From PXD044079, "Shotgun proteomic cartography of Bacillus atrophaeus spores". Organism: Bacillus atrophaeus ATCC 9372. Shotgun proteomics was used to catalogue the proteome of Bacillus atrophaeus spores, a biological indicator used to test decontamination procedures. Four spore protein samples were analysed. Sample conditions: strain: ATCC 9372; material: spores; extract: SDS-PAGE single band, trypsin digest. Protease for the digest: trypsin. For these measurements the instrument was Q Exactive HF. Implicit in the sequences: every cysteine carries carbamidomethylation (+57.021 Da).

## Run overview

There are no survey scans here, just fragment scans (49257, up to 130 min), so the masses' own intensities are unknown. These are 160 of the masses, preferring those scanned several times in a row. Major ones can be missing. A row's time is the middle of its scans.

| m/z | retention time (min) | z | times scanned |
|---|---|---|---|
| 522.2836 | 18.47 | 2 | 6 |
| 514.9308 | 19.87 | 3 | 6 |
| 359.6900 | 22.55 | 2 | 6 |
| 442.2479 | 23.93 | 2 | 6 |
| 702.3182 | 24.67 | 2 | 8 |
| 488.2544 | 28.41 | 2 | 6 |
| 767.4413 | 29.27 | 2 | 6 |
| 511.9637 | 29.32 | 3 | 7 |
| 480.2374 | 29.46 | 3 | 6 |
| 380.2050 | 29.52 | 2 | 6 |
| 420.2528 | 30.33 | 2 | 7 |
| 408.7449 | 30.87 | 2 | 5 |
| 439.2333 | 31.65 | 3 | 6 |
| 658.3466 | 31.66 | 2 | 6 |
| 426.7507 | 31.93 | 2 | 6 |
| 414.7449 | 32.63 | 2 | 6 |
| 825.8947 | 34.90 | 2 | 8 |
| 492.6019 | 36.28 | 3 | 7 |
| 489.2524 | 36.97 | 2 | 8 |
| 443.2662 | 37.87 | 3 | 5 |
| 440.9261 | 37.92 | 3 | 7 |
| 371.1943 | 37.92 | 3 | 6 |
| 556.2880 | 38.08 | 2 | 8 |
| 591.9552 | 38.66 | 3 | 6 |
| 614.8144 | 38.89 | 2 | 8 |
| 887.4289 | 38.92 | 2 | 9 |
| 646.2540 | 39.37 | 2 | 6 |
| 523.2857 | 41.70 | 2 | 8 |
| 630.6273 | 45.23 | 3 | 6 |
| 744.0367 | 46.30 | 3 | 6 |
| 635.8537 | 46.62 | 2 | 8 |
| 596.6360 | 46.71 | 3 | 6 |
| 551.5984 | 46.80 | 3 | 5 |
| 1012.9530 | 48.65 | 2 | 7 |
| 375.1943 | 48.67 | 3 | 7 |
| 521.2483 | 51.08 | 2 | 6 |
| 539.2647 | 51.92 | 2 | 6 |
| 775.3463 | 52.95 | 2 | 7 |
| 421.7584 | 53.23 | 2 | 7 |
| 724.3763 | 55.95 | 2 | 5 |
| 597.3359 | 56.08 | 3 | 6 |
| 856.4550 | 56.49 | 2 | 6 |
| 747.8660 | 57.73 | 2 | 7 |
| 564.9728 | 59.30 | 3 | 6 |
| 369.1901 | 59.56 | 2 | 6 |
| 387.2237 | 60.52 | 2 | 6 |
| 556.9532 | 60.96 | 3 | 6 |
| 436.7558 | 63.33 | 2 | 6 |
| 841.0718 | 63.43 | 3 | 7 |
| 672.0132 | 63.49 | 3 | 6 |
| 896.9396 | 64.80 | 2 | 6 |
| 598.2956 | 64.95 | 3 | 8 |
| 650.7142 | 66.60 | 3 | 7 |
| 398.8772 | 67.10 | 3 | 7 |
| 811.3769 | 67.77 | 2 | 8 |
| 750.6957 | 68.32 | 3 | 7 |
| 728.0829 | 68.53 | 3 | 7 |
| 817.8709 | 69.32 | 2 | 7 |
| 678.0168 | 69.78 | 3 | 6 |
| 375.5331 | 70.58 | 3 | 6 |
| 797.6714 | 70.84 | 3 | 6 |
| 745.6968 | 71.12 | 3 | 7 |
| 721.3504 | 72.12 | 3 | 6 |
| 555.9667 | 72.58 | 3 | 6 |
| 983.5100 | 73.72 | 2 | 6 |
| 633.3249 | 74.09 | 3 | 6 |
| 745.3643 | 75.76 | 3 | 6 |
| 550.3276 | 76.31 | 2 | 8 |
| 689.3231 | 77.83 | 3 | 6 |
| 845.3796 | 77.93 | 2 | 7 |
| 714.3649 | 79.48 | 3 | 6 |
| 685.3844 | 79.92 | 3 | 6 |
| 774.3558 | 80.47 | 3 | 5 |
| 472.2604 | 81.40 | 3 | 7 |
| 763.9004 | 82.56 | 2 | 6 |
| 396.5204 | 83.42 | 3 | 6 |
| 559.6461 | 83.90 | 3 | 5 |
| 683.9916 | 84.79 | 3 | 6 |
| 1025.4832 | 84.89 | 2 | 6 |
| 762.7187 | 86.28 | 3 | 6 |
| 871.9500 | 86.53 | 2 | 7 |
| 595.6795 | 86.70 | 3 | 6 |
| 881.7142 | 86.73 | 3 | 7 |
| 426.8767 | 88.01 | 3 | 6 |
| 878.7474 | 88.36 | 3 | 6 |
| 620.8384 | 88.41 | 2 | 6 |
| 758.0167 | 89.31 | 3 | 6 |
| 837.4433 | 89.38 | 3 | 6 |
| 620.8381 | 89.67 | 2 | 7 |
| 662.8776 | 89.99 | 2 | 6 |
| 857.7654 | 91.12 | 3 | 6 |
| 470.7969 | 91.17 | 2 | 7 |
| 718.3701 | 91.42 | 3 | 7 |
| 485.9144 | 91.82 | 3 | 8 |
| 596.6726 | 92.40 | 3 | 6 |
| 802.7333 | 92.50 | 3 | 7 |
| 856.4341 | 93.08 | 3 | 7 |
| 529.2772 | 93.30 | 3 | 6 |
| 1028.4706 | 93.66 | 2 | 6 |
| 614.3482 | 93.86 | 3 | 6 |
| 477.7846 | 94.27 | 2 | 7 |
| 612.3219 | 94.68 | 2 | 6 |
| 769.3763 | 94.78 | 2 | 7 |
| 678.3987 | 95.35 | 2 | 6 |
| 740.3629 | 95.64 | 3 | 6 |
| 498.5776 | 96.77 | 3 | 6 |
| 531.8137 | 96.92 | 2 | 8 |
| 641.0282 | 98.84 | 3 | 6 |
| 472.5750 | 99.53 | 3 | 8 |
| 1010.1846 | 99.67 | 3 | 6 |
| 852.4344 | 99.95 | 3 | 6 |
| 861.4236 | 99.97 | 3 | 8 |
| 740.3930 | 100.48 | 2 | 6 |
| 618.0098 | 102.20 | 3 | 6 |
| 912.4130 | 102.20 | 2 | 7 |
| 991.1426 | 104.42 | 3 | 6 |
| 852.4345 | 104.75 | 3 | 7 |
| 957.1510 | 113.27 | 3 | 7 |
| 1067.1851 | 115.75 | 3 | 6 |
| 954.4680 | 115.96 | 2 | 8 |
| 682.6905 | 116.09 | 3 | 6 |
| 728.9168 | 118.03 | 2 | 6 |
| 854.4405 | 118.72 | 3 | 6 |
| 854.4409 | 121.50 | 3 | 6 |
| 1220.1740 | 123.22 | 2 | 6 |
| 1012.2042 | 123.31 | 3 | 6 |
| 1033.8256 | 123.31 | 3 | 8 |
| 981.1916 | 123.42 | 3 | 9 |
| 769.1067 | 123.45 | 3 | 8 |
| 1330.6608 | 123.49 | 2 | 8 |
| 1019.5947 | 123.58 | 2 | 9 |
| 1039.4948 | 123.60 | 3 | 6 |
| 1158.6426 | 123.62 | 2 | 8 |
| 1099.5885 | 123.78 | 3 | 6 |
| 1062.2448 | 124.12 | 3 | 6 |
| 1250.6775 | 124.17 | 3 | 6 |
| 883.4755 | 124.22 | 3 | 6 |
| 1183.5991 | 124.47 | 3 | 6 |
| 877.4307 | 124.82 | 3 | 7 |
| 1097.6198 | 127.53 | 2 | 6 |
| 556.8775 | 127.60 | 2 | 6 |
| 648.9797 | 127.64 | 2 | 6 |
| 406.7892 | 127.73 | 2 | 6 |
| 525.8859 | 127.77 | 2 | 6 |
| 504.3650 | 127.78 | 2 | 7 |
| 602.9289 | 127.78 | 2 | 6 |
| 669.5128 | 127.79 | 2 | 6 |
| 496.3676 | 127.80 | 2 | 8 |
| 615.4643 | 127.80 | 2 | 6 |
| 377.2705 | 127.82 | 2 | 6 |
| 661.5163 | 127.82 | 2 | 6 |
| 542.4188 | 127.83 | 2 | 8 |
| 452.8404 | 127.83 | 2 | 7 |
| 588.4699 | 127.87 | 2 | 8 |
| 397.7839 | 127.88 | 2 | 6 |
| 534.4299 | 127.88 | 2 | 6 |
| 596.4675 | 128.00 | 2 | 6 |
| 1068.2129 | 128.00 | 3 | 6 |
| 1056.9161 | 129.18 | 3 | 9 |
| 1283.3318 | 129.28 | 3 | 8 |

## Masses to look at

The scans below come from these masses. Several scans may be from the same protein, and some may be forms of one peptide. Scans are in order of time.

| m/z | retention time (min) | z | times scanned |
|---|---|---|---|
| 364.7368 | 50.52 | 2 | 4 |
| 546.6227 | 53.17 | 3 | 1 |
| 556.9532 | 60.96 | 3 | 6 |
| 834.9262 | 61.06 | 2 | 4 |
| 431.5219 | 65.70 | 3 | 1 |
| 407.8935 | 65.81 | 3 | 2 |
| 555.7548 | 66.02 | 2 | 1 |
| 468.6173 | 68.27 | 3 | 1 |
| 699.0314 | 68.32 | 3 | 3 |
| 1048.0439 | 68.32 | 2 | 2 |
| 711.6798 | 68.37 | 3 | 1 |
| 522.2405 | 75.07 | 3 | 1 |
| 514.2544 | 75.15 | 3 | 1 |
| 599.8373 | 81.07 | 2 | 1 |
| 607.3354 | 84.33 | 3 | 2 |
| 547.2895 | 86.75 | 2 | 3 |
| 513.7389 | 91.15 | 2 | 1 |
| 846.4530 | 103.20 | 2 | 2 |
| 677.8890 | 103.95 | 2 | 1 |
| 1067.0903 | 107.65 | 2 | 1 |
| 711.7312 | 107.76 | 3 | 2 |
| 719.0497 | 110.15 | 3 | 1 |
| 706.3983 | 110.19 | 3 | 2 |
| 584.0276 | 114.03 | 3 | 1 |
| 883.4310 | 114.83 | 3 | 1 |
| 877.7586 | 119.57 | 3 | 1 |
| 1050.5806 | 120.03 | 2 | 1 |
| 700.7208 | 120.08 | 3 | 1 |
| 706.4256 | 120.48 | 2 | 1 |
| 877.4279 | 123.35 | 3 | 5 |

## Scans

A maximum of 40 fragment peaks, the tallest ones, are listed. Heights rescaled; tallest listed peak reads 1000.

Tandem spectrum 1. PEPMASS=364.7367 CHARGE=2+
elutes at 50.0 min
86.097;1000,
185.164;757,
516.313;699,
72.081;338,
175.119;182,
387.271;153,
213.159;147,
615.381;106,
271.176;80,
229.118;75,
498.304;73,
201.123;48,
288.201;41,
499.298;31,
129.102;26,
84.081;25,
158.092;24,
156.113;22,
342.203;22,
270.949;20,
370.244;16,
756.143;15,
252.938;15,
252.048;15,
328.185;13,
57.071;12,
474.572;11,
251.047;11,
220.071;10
Peptide call: VLGGGVVK
Confidence: 0.60
Not ruled out: something else, probability 0.40
Source protein: DNA repair protein RadA (radA, A0ABM5M3J6), if the peptide is right
Marked peaks: immonium V (72.081), immonium K-17 (84.081), immonium L/I (86.097), y1-18 (129.102), a2 (185.164), b2 (213.159), y6 (516.313)

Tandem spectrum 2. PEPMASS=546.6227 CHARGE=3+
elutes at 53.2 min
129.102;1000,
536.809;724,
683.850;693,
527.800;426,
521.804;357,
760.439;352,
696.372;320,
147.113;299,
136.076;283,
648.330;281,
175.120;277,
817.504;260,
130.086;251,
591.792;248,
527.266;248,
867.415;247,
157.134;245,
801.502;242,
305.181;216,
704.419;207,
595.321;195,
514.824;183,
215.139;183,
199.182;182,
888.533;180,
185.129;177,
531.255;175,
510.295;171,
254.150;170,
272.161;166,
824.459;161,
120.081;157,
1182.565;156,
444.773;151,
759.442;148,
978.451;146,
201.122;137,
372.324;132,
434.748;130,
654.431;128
Peptide call: ASIAIENDKTGVTYR
Confidence: 0.99
Source protein: histidine kinase (BATR1942_14420, A0ABM5M186)
Marked peaks: immonium Y (136.076), y1 (175.120), b3-18 (254.150), b3 (272.161), y9^2 (527.266), y10^2 (591.792), y5 (595.321), y11^2 (648.330), y12^2 (683.850), y6 (696.372), y7 (824.459), y10 (1182.565)

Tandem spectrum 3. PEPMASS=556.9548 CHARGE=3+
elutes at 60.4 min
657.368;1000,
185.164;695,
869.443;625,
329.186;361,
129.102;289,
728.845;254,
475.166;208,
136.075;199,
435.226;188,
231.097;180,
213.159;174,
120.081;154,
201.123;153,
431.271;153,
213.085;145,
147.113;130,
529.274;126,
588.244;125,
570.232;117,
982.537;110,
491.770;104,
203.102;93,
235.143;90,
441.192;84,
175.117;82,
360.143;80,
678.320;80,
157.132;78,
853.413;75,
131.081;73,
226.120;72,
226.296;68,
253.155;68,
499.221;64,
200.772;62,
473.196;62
Peptide call: VLTEEDLPDPEQRK
Confidence: 0.99
Source protein: Germination protease (gpr, A0ABM5LZ34)
Marked peaks: y1-18 (129.102), y1 (147.113), a2 (185.164), int TE-28 (203.102), int PD (213.085), b2 (213.159), int TE (231.097), y5^2 (329.186), y3 (431.271), y7^2 (435.226), int TEED (475.166), y8^2 (491.770), y5 (657.368), y11^2 (678.320), y12^2 (728.845), y7 (869.443), y8 (982.537)

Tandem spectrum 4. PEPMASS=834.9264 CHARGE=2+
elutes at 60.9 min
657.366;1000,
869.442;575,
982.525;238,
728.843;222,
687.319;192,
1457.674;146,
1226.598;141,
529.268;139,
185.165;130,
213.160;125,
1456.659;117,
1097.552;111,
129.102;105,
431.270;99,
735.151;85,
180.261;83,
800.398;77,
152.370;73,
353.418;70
Same neutral mass as scan 3, in a different charge state and at about the same time. Recurring here: scan 3's b2, y3, y5, y7, y8 and y12^2.
Peptide call: VLTEEDLPDPEQRK
Confidence: 0.99
Source protein: Germination protease (gpr, A0ABM5LZ34)
Marked peaks: y1-18 (129.102), a2 (185.165), b2 (213.160), y3 (431.270), y5 (657.366), b6 (687.319), y12^2 (728.843), b7 (800.398), y7 (869.442), y8 (982.525), y9 (1097.552), y10 (1226.598)

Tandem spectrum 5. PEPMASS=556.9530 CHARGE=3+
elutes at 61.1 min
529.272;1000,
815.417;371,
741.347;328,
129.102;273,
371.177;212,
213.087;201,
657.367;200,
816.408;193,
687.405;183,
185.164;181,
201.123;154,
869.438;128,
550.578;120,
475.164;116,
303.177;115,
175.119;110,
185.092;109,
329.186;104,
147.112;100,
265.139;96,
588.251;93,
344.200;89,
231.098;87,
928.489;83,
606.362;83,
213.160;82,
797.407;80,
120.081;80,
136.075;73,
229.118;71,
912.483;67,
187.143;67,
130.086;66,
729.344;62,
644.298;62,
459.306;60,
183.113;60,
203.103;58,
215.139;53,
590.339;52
Peptide call: KVLTEEDLPDPEQR
Confidence: 0.90
Source protein: Germination protease (gpr, A0ABM5LZ34)
Marked peaks: y1 (175.119), int PD-28 (185.092), int VL-28 (185.164), int LT-28 (187.143), int DL-28 (201.123), int TE-28 (203.103), int PD (213.087), int VL (213.160), int LT (215.139), int DL (229.118), int TE (231.098), y4^2 (265.139), y2 (303.177), y6^2 (371.177), int TEED (475.164), y4 (529.272), y5 (644.298), y6 (741.347), b7-18 (797.407), b7 (815.417), b8 (928.489)

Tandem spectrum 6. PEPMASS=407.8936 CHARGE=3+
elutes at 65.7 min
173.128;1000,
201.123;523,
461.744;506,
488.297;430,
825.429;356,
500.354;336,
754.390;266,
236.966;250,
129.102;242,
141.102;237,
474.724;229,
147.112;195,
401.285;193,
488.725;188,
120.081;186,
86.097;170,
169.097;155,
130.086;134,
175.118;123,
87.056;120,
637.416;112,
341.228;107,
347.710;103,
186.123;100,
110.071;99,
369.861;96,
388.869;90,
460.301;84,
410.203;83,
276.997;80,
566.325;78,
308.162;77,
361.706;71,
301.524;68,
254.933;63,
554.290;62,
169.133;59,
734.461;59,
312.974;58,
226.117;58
Peptide call: SLVPAGMSFGKK
Confidence: 0.99
Source protein: Germination protease (gpr, A0ABM5LZ34)
Marked peaks: immonium L/I (86.097), immonium F (120.081), y1-18 (129.102), y1-17 (130.086), int PA-28 (141.102), y1 (147.112), int PA (169.097), a2 (173.128), int GK (186.123), b2 (201.123), int PAG (226.117), y9^3 (308.162), y9^2 (461.744), y5 (566.325), y7 (754.390), y8 (825.429)
Further peaks fit a co-eluting peptide: RALFPHVLLR [z=3] - y1 (175.118), b3 (341.228), y3 (401.285), b4 (488.297), y4 (500.354), y5 (637.416), y6 (734.461)

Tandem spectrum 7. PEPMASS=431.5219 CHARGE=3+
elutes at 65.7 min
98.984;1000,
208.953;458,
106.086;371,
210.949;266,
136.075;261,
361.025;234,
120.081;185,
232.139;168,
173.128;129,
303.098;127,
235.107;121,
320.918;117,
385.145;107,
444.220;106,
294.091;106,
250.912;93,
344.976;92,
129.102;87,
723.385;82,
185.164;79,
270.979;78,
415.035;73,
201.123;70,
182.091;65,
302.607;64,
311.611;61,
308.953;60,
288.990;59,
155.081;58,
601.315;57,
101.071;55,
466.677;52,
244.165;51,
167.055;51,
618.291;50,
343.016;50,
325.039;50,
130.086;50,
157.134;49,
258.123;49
Peptide call: no confident match

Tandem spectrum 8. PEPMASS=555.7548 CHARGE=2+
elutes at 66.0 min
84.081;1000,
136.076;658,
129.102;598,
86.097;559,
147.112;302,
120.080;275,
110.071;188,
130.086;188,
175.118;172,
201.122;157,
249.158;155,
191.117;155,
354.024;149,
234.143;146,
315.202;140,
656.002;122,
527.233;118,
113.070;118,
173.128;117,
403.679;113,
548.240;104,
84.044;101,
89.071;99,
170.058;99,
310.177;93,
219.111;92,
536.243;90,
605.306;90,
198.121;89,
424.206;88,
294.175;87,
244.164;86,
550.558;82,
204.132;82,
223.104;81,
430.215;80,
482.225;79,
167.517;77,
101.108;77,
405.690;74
Peptide call: not identified

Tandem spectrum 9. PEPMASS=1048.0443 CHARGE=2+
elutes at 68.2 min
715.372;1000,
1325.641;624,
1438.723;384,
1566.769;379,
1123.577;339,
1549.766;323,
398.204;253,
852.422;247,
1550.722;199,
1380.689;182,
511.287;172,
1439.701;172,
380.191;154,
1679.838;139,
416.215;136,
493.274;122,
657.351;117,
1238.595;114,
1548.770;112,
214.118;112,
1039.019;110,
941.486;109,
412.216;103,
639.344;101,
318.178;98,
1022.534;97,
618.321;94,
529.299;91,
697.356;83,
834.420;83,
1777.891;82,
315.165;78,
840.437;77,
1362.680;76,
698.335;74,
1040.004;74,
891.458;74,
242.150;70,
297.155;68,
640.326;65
Peptide call: VNTTIQISDTGIHPGSGVGNK
Confidence: 0.99
Source protein: Germination protease (gpr, A0ABM5LZ34)
Marked peaks: b2 (214.118), int IQ (242.150), b3-18 (297.155), b3 (315.165), y3 (318.178), b4-18 (398.204), b4 (416.215), b5-18 (511.287), b5 (529.299), y7 (618.321), b6-18 (639.344), b6-17 (640.326), b6 (657.351), y8-18 (697.356), y8-17 (698.335), y8 (715.372), y9-18 (834.420), y17^2 (840.437), y9 (852.422), y19^2 (941.486), y11 (1022.534), parent-18^2 (1039.019), y12 (1123.577), y13 (1238.595), y14 (1325.641), b13-18 (1362.680), b13 (1380.689), y15 (1438.723), y16-18 (1548.770), y16-17 (1549.766), y16 (1566.769), y17 (1679.838), b18 (1777.891)

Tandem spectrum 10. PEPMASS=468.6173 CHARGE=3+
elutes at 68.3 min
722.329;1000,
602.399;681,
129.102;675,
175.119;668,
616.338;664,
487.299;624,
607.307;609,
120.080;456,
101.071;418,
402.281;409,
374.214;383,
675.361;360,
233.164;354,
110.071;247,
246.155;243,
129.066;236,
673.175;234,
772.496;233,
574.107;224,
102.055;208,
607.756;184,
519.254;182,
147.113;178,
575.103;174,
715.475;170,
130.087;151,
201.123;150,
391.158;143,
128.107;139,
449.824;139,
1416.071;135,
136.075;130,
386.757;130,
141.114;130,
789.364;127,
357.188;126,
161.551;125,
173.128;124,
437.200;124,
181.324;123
Peptide call: KGEFGIGLSIVKR
Confidence: 0.99
Source protein: histidine kinase (BATR1942_14420, A0ABM5M186)
Marked peaks: immonium E (102.055), immonium F (120.080), y1 (175.119), y7^2 (386.757), int GEFG (391.158), y3 (402.281), b5 (519.254), y5 (602.399), y6 (715.475), y7 (772.496)

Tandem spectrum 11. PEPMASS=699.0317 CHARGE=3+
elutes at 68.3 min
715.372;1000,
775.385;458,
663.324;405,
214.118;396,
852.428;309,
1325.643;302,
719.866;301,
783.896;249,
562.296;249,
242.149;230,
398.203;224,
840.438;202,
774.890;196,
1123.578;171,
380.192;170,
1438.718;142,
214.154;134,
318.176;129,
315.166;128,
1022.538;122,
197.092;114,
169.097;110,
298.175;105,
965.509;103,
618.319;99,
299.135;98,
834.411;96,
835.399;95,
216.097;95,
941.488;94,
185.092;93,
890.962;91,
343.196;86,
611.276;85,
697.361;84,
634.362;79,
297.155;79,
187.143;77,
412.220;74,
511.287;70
Same neutral mass as scan 9, at another charge and at about the same time. Shared peaks include scan 9's y8, y9, y11, y12, y14, y15, y17^2 and y19^2.
Peptide call: VNTTIQISDTGIHPGSGVGNK
Confidence: 0.99
Source protein: Germination protease (gpr, A0ABM5LZ34)
Marked peaks: b2-17 (197.092), b2 (214.118), int IQ-28 (214.154), int NT (216.097), int IQ (242.149), b3-18 (297.155), int PGSG (299.135), b3 (315.166), y3 (318.176), int TIQ (343.196), b4-18 (398.203), b5-18 (511.287), y12^2 (562.296), y7 (618.319), y14^2 (663.324), y8-18 (697.361), y8 (715.372), y15^2 (719.866), y16-18^2 (774.890), y16-17^2 (775.385), y16^2 (783.896), y9-17 (835.399), y17^2 (840.438), y9 (852.428), y18^2 (890.962), y19^2 (941.488), y10 (965.509), y11 (1022.538), y12 (1123.578), y14 (1325.643), y15 (1438.718)

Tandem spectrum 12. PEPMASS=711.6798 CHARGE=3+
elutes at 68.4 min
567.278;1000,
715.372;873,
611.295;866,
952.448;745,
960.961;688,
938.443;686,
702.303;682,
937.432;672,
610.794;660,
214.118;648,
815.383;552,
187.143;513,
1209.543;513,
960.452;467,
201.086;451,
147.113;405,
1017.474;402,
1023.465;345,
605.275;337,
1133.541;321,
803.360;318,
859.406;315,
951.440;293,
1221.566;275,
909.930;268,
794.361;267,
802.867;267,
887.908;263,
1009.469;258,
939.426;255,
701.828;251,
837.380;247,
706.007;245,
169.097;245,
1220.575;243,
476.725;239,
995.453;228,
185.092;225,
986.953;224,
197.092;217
Peptide call: VNTTIQISDTGIHPGSGVGNK with a calcium ion in place of two protons (+37.947 Da); the site is not settled
Confidence: 0.40
Not ruled out: something else, probability 0.60
Source protein: Germination protease (gpr, A0ABM5LZ34), if the peptide is right
Marked peaks: y1 (147.113), b2-17 (197.092), b2 (214.118), parent-17^3 (706.007), y8 (715.372), y16-17^2 (794.361), y16^2 (802.867), y17^2 (859.406), y18^2 (909.930), y19-18^2 (951.440), y19^2 (960.452), y19^2 M+1 (960.961), y20^2 (1017.474)

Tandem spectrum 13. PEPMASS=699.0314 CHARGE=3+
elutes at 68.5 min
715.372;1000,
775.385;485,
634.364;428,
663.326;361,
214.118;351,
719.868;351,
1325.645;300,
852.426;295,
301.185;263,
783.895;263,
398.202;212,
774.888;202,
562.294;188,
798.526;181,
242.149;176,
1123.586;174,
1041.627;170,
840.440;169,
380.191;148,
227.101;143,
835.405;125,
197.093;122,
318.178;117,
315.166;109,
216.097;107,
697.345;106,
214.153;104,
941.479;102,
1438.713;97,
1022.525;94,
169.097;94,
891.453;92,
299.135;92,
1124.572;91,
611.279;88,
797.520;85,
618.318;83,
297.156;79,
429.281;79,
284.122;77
The same precursor as scan 11 and at about the same time. Shared peaks include scan 11's y12^2, y14, y14^2, y15, y15^2, y16^2, y17^2 and y19^2.
Peptide call: VNTTIQISDTGIHPGSGVGNK
Confidence: 0.99
Source protein: Germination protease (gpr, A0ABM5LZ34)
Marked peaks: b2-17 (197.093), b2 (214.118), int IQ-28 (214.153), int NT (216.097), int IQ (242.149), b3-18 (297.156), int PGSG (299.135), b3 (315.166), y3 (318.178), b4-18 (398.202), y12^2 (562.294), y7 (618.318), y14^2 (663.326), y8 (715.372), y15^2 (719.868), y16-18^2 (774.888), y16-17^2 (775.385), y16^2 (783.895), y9-17 (835.405), y17^2 (840.440), y9 (852.426), y19^2 (941.479), y11 (1022.525), y12 (1123.586), y14 (1325.645), y15 (1438.713)

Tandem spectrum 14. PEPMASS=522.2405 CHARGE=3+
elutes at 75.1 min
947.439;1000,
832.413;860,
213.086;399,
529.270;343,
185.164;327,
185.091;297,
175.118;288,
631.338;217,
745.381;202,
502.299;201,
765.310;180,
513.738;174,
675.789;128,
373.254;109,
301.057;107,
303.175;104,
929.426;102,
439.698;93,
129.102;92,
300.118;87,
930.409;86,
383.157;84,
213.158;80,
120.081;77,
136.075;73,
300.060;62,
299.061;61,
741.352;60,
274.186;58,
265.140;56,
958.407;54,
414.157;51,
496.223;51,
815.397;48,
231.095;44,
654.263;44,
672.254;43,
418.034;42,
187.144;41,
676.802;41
Relative to scan 5, the neutral mass is about 104.14 Da lighter. Recurring here: scan 5's y1, y2, y4 and y4^2.
Peptide call: VLTEEDLPDPEQR + an aluminium ion in place of three protons (+23.958 Da) (site open)
Confidence: 0.90
Source protein: Germination protease (gpr, A0ABM5LZ34)
Marked peaks: y1 (175.118), a2 (185.164), b2 (213.158), y4^2 (265.140), y2 (303.175), y6^2 (383.157), y7^2 (439.698), y4 (529.270), y6 (765.310)

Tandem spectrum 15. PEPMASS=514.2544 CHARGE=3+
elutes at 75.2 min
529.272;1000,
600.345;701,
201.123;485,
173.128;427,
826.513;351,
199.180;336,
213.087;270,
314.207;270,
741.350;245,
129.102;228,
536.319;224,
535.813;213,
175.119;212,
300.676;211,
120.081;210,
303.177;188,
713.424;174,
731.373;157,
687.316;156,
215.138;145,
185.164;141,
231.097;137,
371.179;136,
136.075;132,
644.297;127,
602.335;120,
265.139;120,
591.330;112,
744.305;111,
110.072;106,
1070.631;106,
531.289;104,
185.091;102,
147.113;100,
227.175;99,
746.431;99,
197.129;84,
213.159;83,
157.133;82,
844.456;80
Relative to scan 14, this peptide measures about 23.96 Da lighter. Recurring here: scan 14's b2, y1, y2, y4 and y4^2. Shifted by that mass, divided by the ion's charge: that scan's y6 to 741.350, y6^2 to 371.179.
Peptide call: VLTEEDLPDPEQR
Confidence: 0.99
Source protein: Germination protease (gpr, A0ABM5LZ34)
Marked peaks: y1 (175.119), a2 (185.164), b2 (213.159), y4^2 (265.139), y2 (303.177), b3 (314.207), y6^2 (371.179), y4 (529.272), y5 (644.297), b6 (687.316), y6 (741.350)

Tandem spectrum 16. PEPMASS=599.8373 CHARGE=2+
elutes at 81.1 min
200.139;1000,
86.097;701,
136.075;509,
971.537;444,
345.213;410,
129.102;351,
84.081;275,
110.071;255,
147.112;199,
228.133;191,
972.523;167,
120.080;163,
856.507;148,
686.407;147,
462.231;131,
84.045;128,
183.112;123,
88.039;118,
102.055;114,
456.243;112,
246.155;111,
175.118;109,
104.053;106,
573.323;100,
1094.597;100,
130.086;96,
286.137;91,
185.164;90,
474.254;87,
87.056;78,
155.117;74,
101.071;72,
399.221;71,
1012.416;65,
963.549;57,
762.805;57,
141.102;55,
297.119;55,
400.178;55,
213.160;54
Peptide call: NIDGLIVEPTK
Confidence: 0.99
Source protein: AraR (BATR1942_14970, A0ABM5M161)
Marked peaks: immonium E-18 (84.045), immonium K-17 (84.081), immonium L/I (86.097), a1 (87.056), immonium D (88.039), immonium E (102.055), y1-18 (129.102), y1-17 (130.086), y1 (147.112), int IV-28 (185.164), a2 (200.139), int IV (213.160), b2 (228.133), int IDG (286.137), y3 (345.213), int IDGL (399.221), b4 (400.178), y4-18 (456.243), y4 (474.254), y5 (573.323), y6 (686.407), y8 (856.507), y9 (971.537)

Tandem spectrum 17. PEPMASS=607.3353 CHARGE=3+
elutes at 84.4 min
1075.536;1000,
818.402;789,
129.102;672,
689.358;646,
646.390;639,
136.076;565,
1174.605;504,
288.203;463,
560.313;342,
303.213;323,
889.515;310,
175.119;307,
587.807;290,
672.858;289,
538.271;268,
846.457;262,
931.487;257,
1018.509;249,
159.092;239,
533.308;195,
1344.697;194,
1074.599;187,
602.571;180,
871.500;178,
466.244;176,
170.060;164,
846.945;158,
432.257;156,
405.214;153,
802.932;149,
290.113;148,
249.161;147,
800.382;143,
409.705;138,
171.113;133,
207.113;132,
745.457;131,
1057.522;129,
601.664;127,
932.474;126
Peptide call: KSFLGIVGSLEEQEKR
Confidence: 0.99
Source protein: Germination protease (gpr, A0ABM5LZ34)
Marked peaks: int LG (171.113), y1 (175.119), y2 (303.213), int SFLG (405.214), y6^2 (409.705), y3 (432.257), y7^2 (466.244), b5 (533.308), y9^2 (538.271), y4 (560.313), y10^2 (587.807), parent-17^3 (601.664), b6 (646.390), y12^2 (672.858), y5 (689.358), b7 (745.457), y6-18 (800.382), y14^2 (802.932), y6 (818.402), y15^2 (846.457), b9-18 (871.500), b9 (889.515), y7 (931.487), y8 (1018.509), y9-18 (1057.522), y9 (1075.536), y10 (1174.605), y12 (1344.697)

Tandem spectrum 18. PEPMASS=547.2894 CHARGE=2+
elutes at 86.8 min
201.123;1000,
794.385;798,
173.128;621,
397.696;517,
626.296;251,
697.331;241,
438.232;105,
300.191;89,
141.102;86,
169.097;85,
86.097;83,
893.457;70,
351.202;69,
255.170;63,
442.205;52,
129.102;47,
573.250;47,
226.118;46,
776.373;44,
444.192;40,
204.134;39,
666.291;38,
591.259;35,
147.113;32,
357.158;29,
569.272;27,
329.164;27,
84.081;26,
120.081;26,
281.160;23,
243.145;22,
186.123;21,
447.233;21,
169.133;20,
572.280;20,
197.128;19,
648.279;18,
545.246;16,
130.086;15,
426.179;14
Relative to scan 6, this peptide measures about 128.09 Da lighter. Shared peaks include scan 6's b2 and y1. Shifted by that mass, divided by the ion's charge: scan 6's y5 to 438.232 (y4 here), y7 to 626.296 (y6 here), y8 to 697.331 (y7 here), y9^2 to 397.696 (y8^2 here).
Peptide call: SLVPAGMSFGK
Confidence: 0.99
Source protein: Germination protease (gpr, A0ABM5LZ34)
Marked peaks: immonium K-17 (84.081), immonium L/I (86.097), immonium F (120.081), y1-18 (129.102), y1-17 (130.086), int PA-28 (141.102), y1 (147.113), int PA (169.097), int VP-28 (169.133), a2 (173.128), y2-18 (186.123), int VP (197.128), b2 (201.123), y2 (204.134), int PAG (226.118), b3 (300.191), y3 (351.202), int PAGM (357.158), y8^2 (397.696), y4 (438.232), int PAGMS (444.192), y9^2 (447.233), y5 (569.272), int PAGMSF (591.259), y6 (626.296), y7 (697.331), y8-18 (776.373), y8 (794.385), y9 (893.457)

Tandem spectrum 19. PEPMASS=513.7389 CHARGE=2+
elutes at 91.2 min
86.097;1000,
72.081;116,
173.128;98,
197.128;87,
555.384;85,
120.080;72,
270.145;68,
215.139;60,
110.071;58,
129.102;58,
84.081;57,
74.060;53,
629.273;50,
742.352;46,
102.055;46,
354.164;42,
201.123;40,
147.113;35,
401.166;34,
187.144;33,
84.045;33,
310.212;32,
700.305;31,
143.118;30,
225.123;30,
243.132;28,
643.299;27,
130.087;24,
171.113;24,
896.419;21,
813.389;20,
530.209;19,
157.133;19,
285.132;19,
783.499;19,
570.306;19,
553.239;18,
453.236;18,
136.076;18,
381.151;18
Peptide call: none found

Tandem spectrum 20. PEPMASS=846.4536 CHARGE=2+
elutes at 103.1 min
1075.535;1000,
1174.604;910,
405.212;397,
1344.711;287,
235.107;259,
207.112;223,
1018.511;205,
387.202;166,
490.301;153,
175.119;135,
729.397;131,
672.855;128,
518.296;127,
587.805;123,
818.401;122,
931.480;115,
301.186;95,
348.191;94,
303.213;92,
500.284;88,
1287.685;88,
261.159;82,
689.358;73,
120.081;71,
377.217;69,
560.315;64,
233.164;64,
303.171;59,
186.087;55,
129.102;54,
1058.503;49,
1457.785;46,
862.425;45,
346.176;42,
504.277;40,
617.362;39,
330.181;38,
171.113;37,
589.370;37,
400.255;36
Compared with scan 17, this peptide measures about 128.09 Da lighter. Recurring here: that scan's y6, y7, y8, y9, y10, y10^2, y12 and y12^2. Shifted by that mass: scan 17's b5 to 405.212 (b4 here), b6 to 518.296 (b5 here), b7 to 617.362 (b6 here).
Peptide call: SFLGIVGSLEEQEKR
Confidence: 0.99
Source protein: Germination protease (gpr, A0ABM5LZ34)
Marked peaks: immonium F (120.081), int LG (171.113), y1 (175.119), a2 (207.112), int FL-28 (233.164), b2 (235.107), int FL (261.159), y2 (303.213), b3-18 (330.181), b3 (348.191), a4 (377.217), b4-18 (387.202), b4 (405.212), a5 (490.301), b5-18 (500.284), b5 (518.296), y4 (560.315), y10^2 (587.805), a6 (589.370), b6 (617.362), y12^2 (672.855), y5 (689.358), y13^2 (729.397), y6 (818.401), y7 (931.480), y8 (1018.511), y9-17 (1058.503), y9 (1075.535), y10 (1174.604), y11 (1287.685), y12 (1344.711), y13 (1457.785)

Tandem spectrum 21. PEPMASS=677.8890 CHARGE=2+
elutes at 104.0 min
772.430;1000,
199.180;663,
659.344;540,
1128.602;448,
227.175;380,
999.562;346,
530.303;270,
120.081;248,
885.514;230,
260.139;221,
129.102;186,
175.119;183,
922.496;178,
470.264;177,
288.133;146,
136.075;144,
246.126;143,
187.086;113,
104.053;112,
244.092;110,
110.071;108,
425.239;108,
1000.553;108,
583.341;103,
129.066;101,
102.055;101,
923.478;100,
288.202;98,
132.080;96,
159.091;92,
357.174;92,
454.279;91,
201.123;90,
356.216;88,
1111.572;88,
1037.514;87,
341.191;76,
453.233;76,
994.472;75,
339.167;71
Peptide call: LLENILENQIR
Confidence: 0.99
Source protein: histidine kinase (BATR1942_14420, A0ABM5M186)
Marked peaks: immonium E (102.055), y1 (175.119), a2 (199.180), b2 (227.175), int EN (244.092), y2 (288.202), int LEN-18 (339.167), b3 (356.216), int LEN (357.174), b4-17 (453.233), b4 (470.264), y4 (530.303), b5 (583.341), y5 (659.344), y6 (772.430), y7 (885.514), b8-17 (922.496), y8 (999.562), y9-17 (1111.572), y9 (1128.602)

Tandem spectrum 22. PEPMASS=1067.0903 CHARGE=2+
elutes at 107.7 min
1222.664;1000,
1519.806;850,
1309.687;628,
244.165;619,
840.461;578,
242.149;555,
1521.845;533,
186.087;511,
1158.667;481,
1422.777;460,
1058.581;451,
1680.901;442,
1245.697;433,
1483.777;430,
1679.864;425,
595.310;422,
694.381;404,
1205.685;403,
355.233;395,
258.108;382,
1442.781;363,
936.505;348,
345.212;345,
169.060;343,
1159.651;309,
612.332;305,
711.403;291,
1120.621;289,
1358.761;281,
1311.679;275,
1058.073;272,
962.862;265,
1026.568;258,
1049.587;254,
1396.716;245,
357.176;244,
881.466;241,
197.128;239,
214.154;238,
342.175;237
Peptide call: QLIQEVLSPLGHNLM[Oxidation]VTPK
Confidence: 0.90
Source protein: Germination protease (gpr, A0ABM5LZ34)
Marked peaks: a2 (214.154), b2 (242.149), y2 (244.165), int QE (258.108), y3 (345.212), b3 (355.233), int QEV (357.176), b5-17 (595.310), b5 (612.332), b6-17 (694.381), b6 (711.403), y16-17^2 (881.466), b17-18^2 (936.505), parent-18^2 (1058.073), parent-17^2 (1058.581), y11-64 (1158.667), y11 (1222.664), y12-64 (1245.697), y12 (1309.687), y13 (1422.777), y14 (1521.845)

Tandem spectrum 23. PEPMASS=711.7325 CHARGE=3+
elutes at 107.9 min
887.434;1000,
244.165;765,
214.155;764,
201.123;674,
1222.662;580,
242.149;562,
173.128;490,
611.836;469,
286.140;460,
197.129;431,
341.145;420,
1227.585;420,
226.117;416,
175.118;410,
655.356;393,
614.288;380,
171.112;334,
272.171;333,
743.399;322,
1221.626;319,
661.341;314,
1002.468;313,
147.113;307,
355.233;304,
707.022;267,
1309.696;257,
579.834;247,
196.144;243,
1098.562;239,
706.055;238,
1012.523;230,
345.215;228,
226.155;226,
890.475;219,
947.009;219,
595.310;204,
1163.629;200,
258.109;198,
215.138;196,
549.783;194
Same neutral mass as scan 22, at another charge and at about the same time. Recurring here: scan 22's b2, b3, y2, y3, y11 and y12.
Peptide call: QLIQEVLSPLGHNLM[Oxidation]VTPK
Confidence: 0.90
Source protein: Germination protease (gpr, A0ABM5LZ34)
Marked peaks: y1 (147.113), a2 (214.155), y2-18 (226.155), b2 (242.149), y2 (244.165), y3 (345.215), b3 (355.233), y11-64^2 (579.834), b5-17 (595.310), y11^2 (611.836), y12^2 (655.356), parent-17^3 (706.055), y9 (1012.523), y11 (1222.662), y12 (1309.696)

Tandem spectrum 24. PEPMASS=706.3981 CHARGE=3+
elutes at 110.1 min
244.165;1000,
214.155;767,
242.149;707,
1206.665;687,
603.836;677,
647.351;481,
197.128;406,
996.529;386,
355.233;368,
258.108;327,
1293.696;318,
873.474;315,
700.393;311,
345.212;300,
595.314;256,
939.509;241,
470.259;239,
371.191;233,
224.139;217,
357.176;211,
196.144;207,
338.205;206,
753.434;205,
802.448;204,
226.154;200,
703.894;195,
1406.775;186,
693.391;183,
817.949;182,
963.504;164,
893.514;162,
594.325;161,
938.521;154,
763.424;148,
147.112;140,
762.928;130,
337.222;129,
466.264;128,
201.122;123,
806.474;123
Compared with scan 22, this peptide measures about 15.99 Da lighter. The peaks in common include that scan's b2, b3, y2 and y3. Moved by the same mass: scan 22's y11 to 1206.665, y12 to 1293.696, y13 to 1406.775.
Peptide call: QLIQEVLSPLGHNLMVTPK
Confidence: 0.99
Source protein: Germination protease (gpr, A0ABM5LZ34)
Marked peaks: y1 (147.112), int LS (201.122), a2 (214.155), b2-18 (224.139), y2-18 (226.154), b2 (242.149), y2 (244.165), int QE (258.108), b3-18 (337.222), b3-17 (338.205), y3 (345.212), b3 (355.233), int QEV (357.176), int IQE (371.191), b4-17 (466.264), y8^2 (470.259), b5-18 (594.325), y11^2 (603.836), y12^2 (647.351), b6-18 (693.391), parent-18^3 (700.393), y13^2 (703.894), y14^2 (753.434), b14-18^2 (762.928), b14-17^2 (763.424), y7 (802.448), b7-18 (806.474), y15^2 (817.949), b8-18 (893.514), y17^2 (938.521), y8 (939.509), y9 (996.529), y11 (1206.665), y12 (1293.696), y13 (1406.775)

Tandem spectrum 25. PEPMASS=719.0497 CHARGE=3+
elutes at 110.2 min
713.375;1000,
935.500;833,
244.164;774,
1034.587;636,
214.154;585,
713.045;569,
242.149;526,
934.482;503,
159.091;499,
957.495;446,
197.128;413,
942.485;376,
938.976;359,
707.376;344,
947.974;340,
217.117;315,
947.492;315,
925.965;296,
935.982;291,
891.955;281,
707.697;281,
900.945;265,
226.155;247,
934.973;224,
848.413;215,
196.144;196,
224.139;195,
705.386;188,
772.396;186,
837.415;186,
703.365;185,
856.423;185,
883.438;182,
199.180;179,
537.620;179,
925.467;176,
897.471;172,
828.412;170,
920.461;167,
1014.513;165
Peptide call: none found

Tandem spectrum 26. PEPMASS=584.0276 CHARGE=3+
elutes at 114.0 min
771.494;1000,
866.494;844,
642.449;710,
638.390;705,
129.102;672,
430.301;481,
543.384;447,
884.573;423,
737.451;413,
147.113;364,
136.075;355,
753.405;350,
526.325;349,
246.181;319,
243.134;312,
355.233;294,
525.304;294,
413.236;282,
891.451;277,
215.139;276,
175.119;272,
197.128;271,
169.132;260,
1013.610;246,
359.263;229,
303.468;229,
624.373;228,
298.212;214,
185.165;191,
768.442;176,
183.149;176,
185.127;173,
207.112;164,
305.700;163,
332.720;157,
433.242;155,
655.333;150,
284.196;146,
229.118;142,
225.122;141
Peptide call: LPKDALVEIEVIALVK
Confidence: 0.99
Source protein: Translation initiation inhibitor (BATR1942_18850, A0ABM5M3H0)
Marked peaks: y1-18 (129.102), y1 (147.113), a2 (183.149), int AL (185.127), int EI-28 (215.139), int EI-18 (225.122), int VE (229.118), int EI (243.134), y2 (246.181), int ALV (284.196), int IAL (298.212), y3 (359.263), int ALVE (413.236), y4 (430.301), b5 (525.304), y5 (543.384), b6 (638.390), y6 (642.449), b7 (737.451), y7 (771.494), b8 (866.494), y8 (884.573), y9 (1013.610)

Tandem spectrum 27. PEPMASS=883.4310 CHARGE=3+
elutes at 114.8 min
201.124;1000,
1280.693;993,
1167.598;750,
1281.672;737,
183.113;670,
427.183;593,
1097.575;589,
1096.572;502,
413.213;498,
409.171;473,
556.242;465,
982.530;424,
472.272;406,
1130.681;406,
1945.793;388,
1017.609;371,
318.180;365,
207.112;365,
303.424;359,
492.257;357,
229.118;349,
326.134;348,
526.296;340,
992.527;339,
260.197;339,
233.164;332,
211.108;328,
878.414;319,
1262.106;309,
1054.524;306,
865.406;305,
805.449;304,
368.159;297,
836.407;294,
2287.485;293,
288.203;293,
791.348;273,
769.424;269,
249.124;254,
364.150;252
Peptide call: EVDTFIDDM[Oxidation]ANVLANGLNTALHEK selected as M+2
Confidence: 0.90
Source protein: Germination protease (gpr, A0ABM5LZ34)
Marked peaks: a2 (201.124), y3^2 (207.112), b2-18 (211.108), b2 (229.118), b3-18 (326.134), int DTF (364.150), y3 (413.213), b4-18 (427.183), y4 (526.296), y9 (982.530), y10 (1096.572), y10 M+1 (1097.575), y11 (1167.598), y12 (1280.693)

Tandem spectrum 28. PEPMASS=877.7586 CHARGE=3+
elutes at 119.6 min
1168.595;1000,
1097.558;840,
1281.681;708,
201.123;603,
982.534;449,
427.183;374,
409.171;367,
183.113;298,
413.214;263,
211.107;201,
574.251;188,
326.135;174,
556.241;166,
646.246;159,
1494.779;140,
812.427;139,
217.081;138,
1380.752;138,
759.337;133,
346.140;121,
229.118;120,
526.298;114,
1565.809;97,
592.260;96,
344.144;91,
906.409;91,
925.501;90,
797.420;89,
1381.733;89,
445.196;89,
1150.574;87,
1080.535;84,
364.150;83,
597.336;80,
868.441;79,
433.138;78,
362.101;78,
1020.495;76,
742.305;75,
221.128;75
Peptide call: EVDTFIDDMANVLAN[Deamidated]GLNTALHEK
Confidence: 0.99
Source protein: Germination protease (gpr, A0ABM5LZ34)
Marked peaks: a2 (201.123), b2-18 (211.107), int DT (217.081), b2 (229.118), b3-18 (326.135), b3 (344.144), int DTF-18 (346.140), int DDM (362.101), int DTF (364.150), y3 (413.214), b4-18 (427.183), int DDMA (433.138), b4 (445.196), y4 (526.298), b5-18 (574.251), b5 (592.260), y5 (597.336), y7 (812.427), y8 (925.501), y9 (982.534), y19^2 (1020.495), y10-17 (1080.535), y10 (1097.558), y11-18 (1150.574), y11 (1168.595), y12 (1281.681), y13 (1380.752), y14 (1494.779), y15 (1565.809)

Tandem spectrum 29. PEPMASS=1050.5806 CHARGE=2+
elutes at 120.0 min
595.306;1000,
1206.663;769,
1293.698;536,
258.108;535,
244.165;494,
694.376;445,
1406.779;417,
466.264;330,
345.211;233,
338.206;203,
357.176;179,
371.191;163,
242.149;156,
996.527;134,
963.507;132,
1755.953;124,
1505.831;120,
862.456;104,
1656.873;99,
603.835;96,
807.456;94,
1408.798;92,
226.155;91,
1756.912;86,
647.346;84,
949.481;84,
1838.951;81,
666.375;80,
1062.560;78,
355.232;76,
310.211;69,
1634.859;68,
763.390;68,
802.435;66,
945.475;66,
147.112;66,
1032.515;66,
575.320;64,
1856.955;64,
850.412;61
Relative to scan 24, this peptide measures about 17.03 Da lighter. The peaks in common include that scan's y2, y3, y9, y11, y11^2, y12, y12^2 and y13. Moved by the same mass: scan 24's b3 to 338.206.
Peptide call: [Gln->pyro-Glu]-QLIQEVLSPLGHNLMVTPK
Confidence: 0.99
Source protein: Germination protease (gpr, A0ABM5LZ34)
Marked peaks: y1 (147.112), y2-18 (226.155), int IQ (242.149), y2 (244.165), int QE (258.108), a3 (310.211), b3 (338.206), y3 (345.211), int LIQ (355.232), int QEV (357.176), int IQE (371.191), b4 (466.264), y5 (575.320), b5 (595.306), y11^2 (603.835), y12^2 (647.346), a6 (666.375), b6 (694.376), b7 (807.456), y9 (996.527), y11 (1206.663), y12 (1293.698), y13 (1406.779), b15 (1656.873), b16 (1755.953)

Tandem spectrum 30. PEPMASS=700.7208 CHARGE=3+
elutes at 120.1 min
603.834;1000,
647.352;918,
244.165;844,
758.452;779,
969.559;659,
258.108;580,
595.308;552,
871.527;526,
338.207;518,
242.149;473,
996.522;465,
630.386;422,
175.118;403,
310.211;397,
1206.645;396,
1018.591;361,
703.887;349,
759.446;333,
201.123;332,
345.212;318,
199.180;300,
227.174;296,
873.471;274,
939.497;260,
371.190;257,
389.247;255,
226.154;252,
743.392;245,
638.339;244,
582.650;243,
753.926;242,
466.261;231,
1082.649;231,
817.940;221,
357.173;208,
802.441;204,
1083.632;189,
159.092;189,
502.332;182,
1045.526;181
The same neutral mass as scan 29, at another charge and at about the same time. Recurring here: scan 29's b4, b5, y2, y3, y9, y11, y11^2 and y12^2.
Peptide call: [Gln->pyro-Glu]-QLIQEVLSPLGHNLMVTPK
Confidence: 0.99
Source protein: Germination protease (gpr, A0ABM5LZ34)
Marked peaks: int LI-28 (199.180), int LS (201.123), y2-18 (226.154), int LI (227.174), int IQ (242.149), y2 (244.165), int QE (258.108), a3 (310.211), b3 (338.207), y3 (345.212), int QEV (357.173), int IQE (371.190), b4 (466.261), b5 (595.308), y11^2 (603.834), y12-18^2 (638.339), y12^2 (647.352), y13^2 (703.887), y7 (802.441), y15^2 (817.940), y16-17^2 (873.471), y8 (939.497), y9 (996.522), y11 (1206.645)

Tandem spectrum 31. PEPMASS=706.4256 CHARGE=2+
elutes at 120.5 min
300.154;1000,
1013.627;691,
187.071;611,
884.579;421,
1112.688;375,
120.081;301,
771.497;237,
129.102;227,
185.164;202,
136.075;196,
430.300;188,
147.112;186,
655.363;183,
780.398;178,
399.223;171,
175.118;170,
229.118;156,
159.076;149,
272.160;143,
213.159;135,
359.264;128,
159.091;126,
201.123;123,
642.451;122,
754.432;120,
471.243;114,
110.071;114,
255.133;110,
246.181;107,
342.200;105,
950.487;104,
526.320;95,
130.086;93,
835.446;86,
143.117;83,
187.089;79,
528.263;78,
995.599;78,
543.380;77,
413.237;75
Relative to scan 26, this peptide measures about 338.22 Da lighter. Shared peaks include scan 26's y2, y3, y4, y5, y6, y7, y8 and y9. Shifted by that mass: scan 26's b7 to 399.223 (b4 here), b8 to 528.263 (b5 here).
Peptide call: DALVEIEVIALVK
Confidence: 0.99
Source protein: Translation initiation inhibitor (BATR1942_18850, A0ABM5M3H0)
Marked peaks: y1-18 (129.102), y1-17 (130.086), y1 (147.112), a2 (159.076), int LV-28 (185.164), b2 (187.071), int VE-28 (201.123), int LV (213.159), int VE (229.118), y2 (246.181), a3 (272.160), b3 (300.154), int LVE (342.200), y3 (359.264), b4 (399.223), int ALVE (413.237), y4 (430.300), int VEIE (471.243), b5 (528.263), y5 (543.380), y6 (642.451), y7 (771.497), y8 (884.579), y9 (1013.627), y10 (1112.688)

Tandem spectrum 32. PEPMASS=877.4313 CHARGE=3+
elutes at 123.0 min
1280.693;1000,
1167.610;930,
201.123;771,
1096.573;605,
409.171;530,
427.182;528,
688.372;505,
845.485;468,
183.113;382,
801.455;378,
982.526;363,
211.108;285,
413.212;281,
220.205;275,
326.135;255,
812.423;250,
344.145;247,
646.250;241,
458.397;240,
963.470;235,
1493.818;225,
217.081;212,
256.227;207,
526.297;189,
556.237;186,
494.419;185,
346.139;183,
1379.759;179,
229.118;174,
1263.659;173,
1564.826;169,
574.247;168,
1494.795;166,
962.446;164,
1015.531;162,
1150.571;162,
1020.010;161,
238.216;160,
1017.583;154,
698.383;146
Relative to scan 28, this peptide measures about 0.98 Da lighter. Recurring here: that scan's b2, b3, y3, y4, y7 and y9. Shifted by that mass: that scan's y10 to 1096.573, y11 to 1167.610, y12 to 1280.693, y13 to 1379.759, y14 to 1493.818.
Peptide call: EVDTFIDDMANVLANGLNTALHEK
Confidence: 0.99
Source protein: Germination protease (gpr, A0ABM5LZ34)
Marked peaks: a2 (201.123), b2-18 (211.108), int DT (217.081), b2 (229.118), b3-18 (326.135), b3 (344.145), y3 (413.212), b4-18 (427.182), y4 (526.297), b5-18 (574.247), y6 (698.383), y7 (812.423), y18^2 (963.470), y9 (982.526), y19^2 (1020.010), y10 (1096.573), y11-17 (1150.571), y11 (1167.610), y12-17 (1263.659), y12 (1280.693), y13 (1379.759), y14 (1493.818), y15 (1564.826)

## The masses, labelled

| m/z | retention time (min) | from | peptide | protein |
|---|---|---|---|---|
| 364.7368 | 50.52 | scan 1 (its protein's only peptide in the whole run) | VLGGGVVK (uncertain) | radA, if the peptide is right (rests on one peptide) |
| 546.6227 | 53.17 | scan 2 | ASIAIENDKTGVTYR | histidine kinase (A0ABM5M186) |
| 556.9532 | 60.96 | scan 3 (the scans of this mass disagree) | VLTEEDLPDPEQRK | gpr |
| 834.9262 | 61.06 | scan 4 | VLTEEDLPDPEQRK | gpr |
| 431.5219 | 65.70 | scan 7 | no label | - |
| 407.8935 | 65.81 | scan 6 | SLVPAGMSFGKK | gpr |
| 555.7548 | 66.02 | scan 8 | no label | - |
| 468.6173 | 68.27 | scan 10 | KGEFGIGLSIVKR | histidine kinase (A0ABM5M186) |
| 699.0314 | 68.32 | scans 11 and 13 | VNTTIQISDTGIHPGSGVGNK | gpr |
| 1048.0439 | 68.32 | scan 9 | VNTTIQISDTGIHPGSGVGNK | gpr |
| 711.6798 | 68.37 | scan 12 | VNTTIQISDTGIHPGSGVGNK plus a calcium ion in place of two protons (+37.947 Da), site not determined (only a guess) | gpr, if the peptide is right |
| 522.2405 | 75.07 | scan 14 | VLTEEDLPDPEQR with an aluminium ion in place of three protons (+23.958 Da) (unlocalised) | gpr |
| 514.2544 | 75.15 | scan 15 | VLTEEDLPDPEQR | gpr |
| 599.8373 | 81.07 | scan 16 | NIDGLIVEPTK | AraR (A0ABM5M161) |
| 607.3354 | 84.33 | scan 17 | KSFLGIVGSLEEQEKR | gpr |
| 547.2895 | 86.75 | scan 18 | SLVPAGMSFGK | gpr |
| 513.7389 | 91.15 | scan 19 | no label | - |
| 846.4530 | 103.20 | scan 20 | SFLGIVGSLEEQEKR | gpr |
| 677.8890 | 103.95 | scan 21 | LLENILENQIR | histidine kinase (A0ABM5M186) |
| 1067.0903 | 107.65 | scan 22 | QLIQEVLSPLGHNLM[Oxidation]VTPK | gpr |
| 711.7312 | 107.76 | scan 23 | QLIQEVLSPLGHNLM[Oxidation]VTPK | gpr |
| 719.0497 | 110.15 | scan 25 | no label | - |
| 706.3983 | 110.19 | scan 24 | QLIQEVLSPLGHNLMVTPK | gpr |
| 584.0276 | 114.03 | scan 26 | LPKDALVEIEVIALVK | Translation initiation inhibitor (A0ABM5M3H0) |
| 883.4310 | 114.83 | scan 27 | EVDTFIDDM[Oxidation]ANVLANGLNTALHEK selected as M+2 | gpr |
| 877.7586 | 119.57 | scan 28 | EVDTFIDDMANVLAN[Deamidated]GLNTALHEK | gpr |
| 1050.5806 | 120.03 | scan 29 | [Gln->pyro-Glu]-QLIQEVLSPLGHNLMVTPK | gpr |
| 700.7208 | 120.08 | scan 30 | [Gln->pyro-Glu]-QLIQEVLSPLGHNLMVTPK | gpr |
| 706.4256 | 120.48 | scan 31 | DALVEIEVIALVK | Translation initiation inhibitor (A0ABM5M3H0) |
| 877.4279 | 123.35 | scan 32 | EVDTFIDDMANVLANGLNTALHEK | gpr |

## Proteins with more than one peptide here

- Scans 2, 10 and 21: 3 peptides of histidine kinase (BATR1942_14420, A0ABM5M186). These scans cover residues 358-368, 413-425 and 432-446 of its 452 residues.
- Scans 3, 4, 5, 6, 9, 11, 13, 14, 15, 17, 18, 20, 22, 23, 24, 27, 28, 29, 30 and 32: 10 peptides of Germination protease (gpr, A0ABM5LZ34). These scans cover residues 201-221 and 272-356 of its 367 residues. Scan 12 may belong here too.
- Scans 26 and 31: 2 peptides of Translation initiation inhibitor (BATR1942_18850, A0ABM5M3H0). These scans cover residues 110-125 of its 125 residues.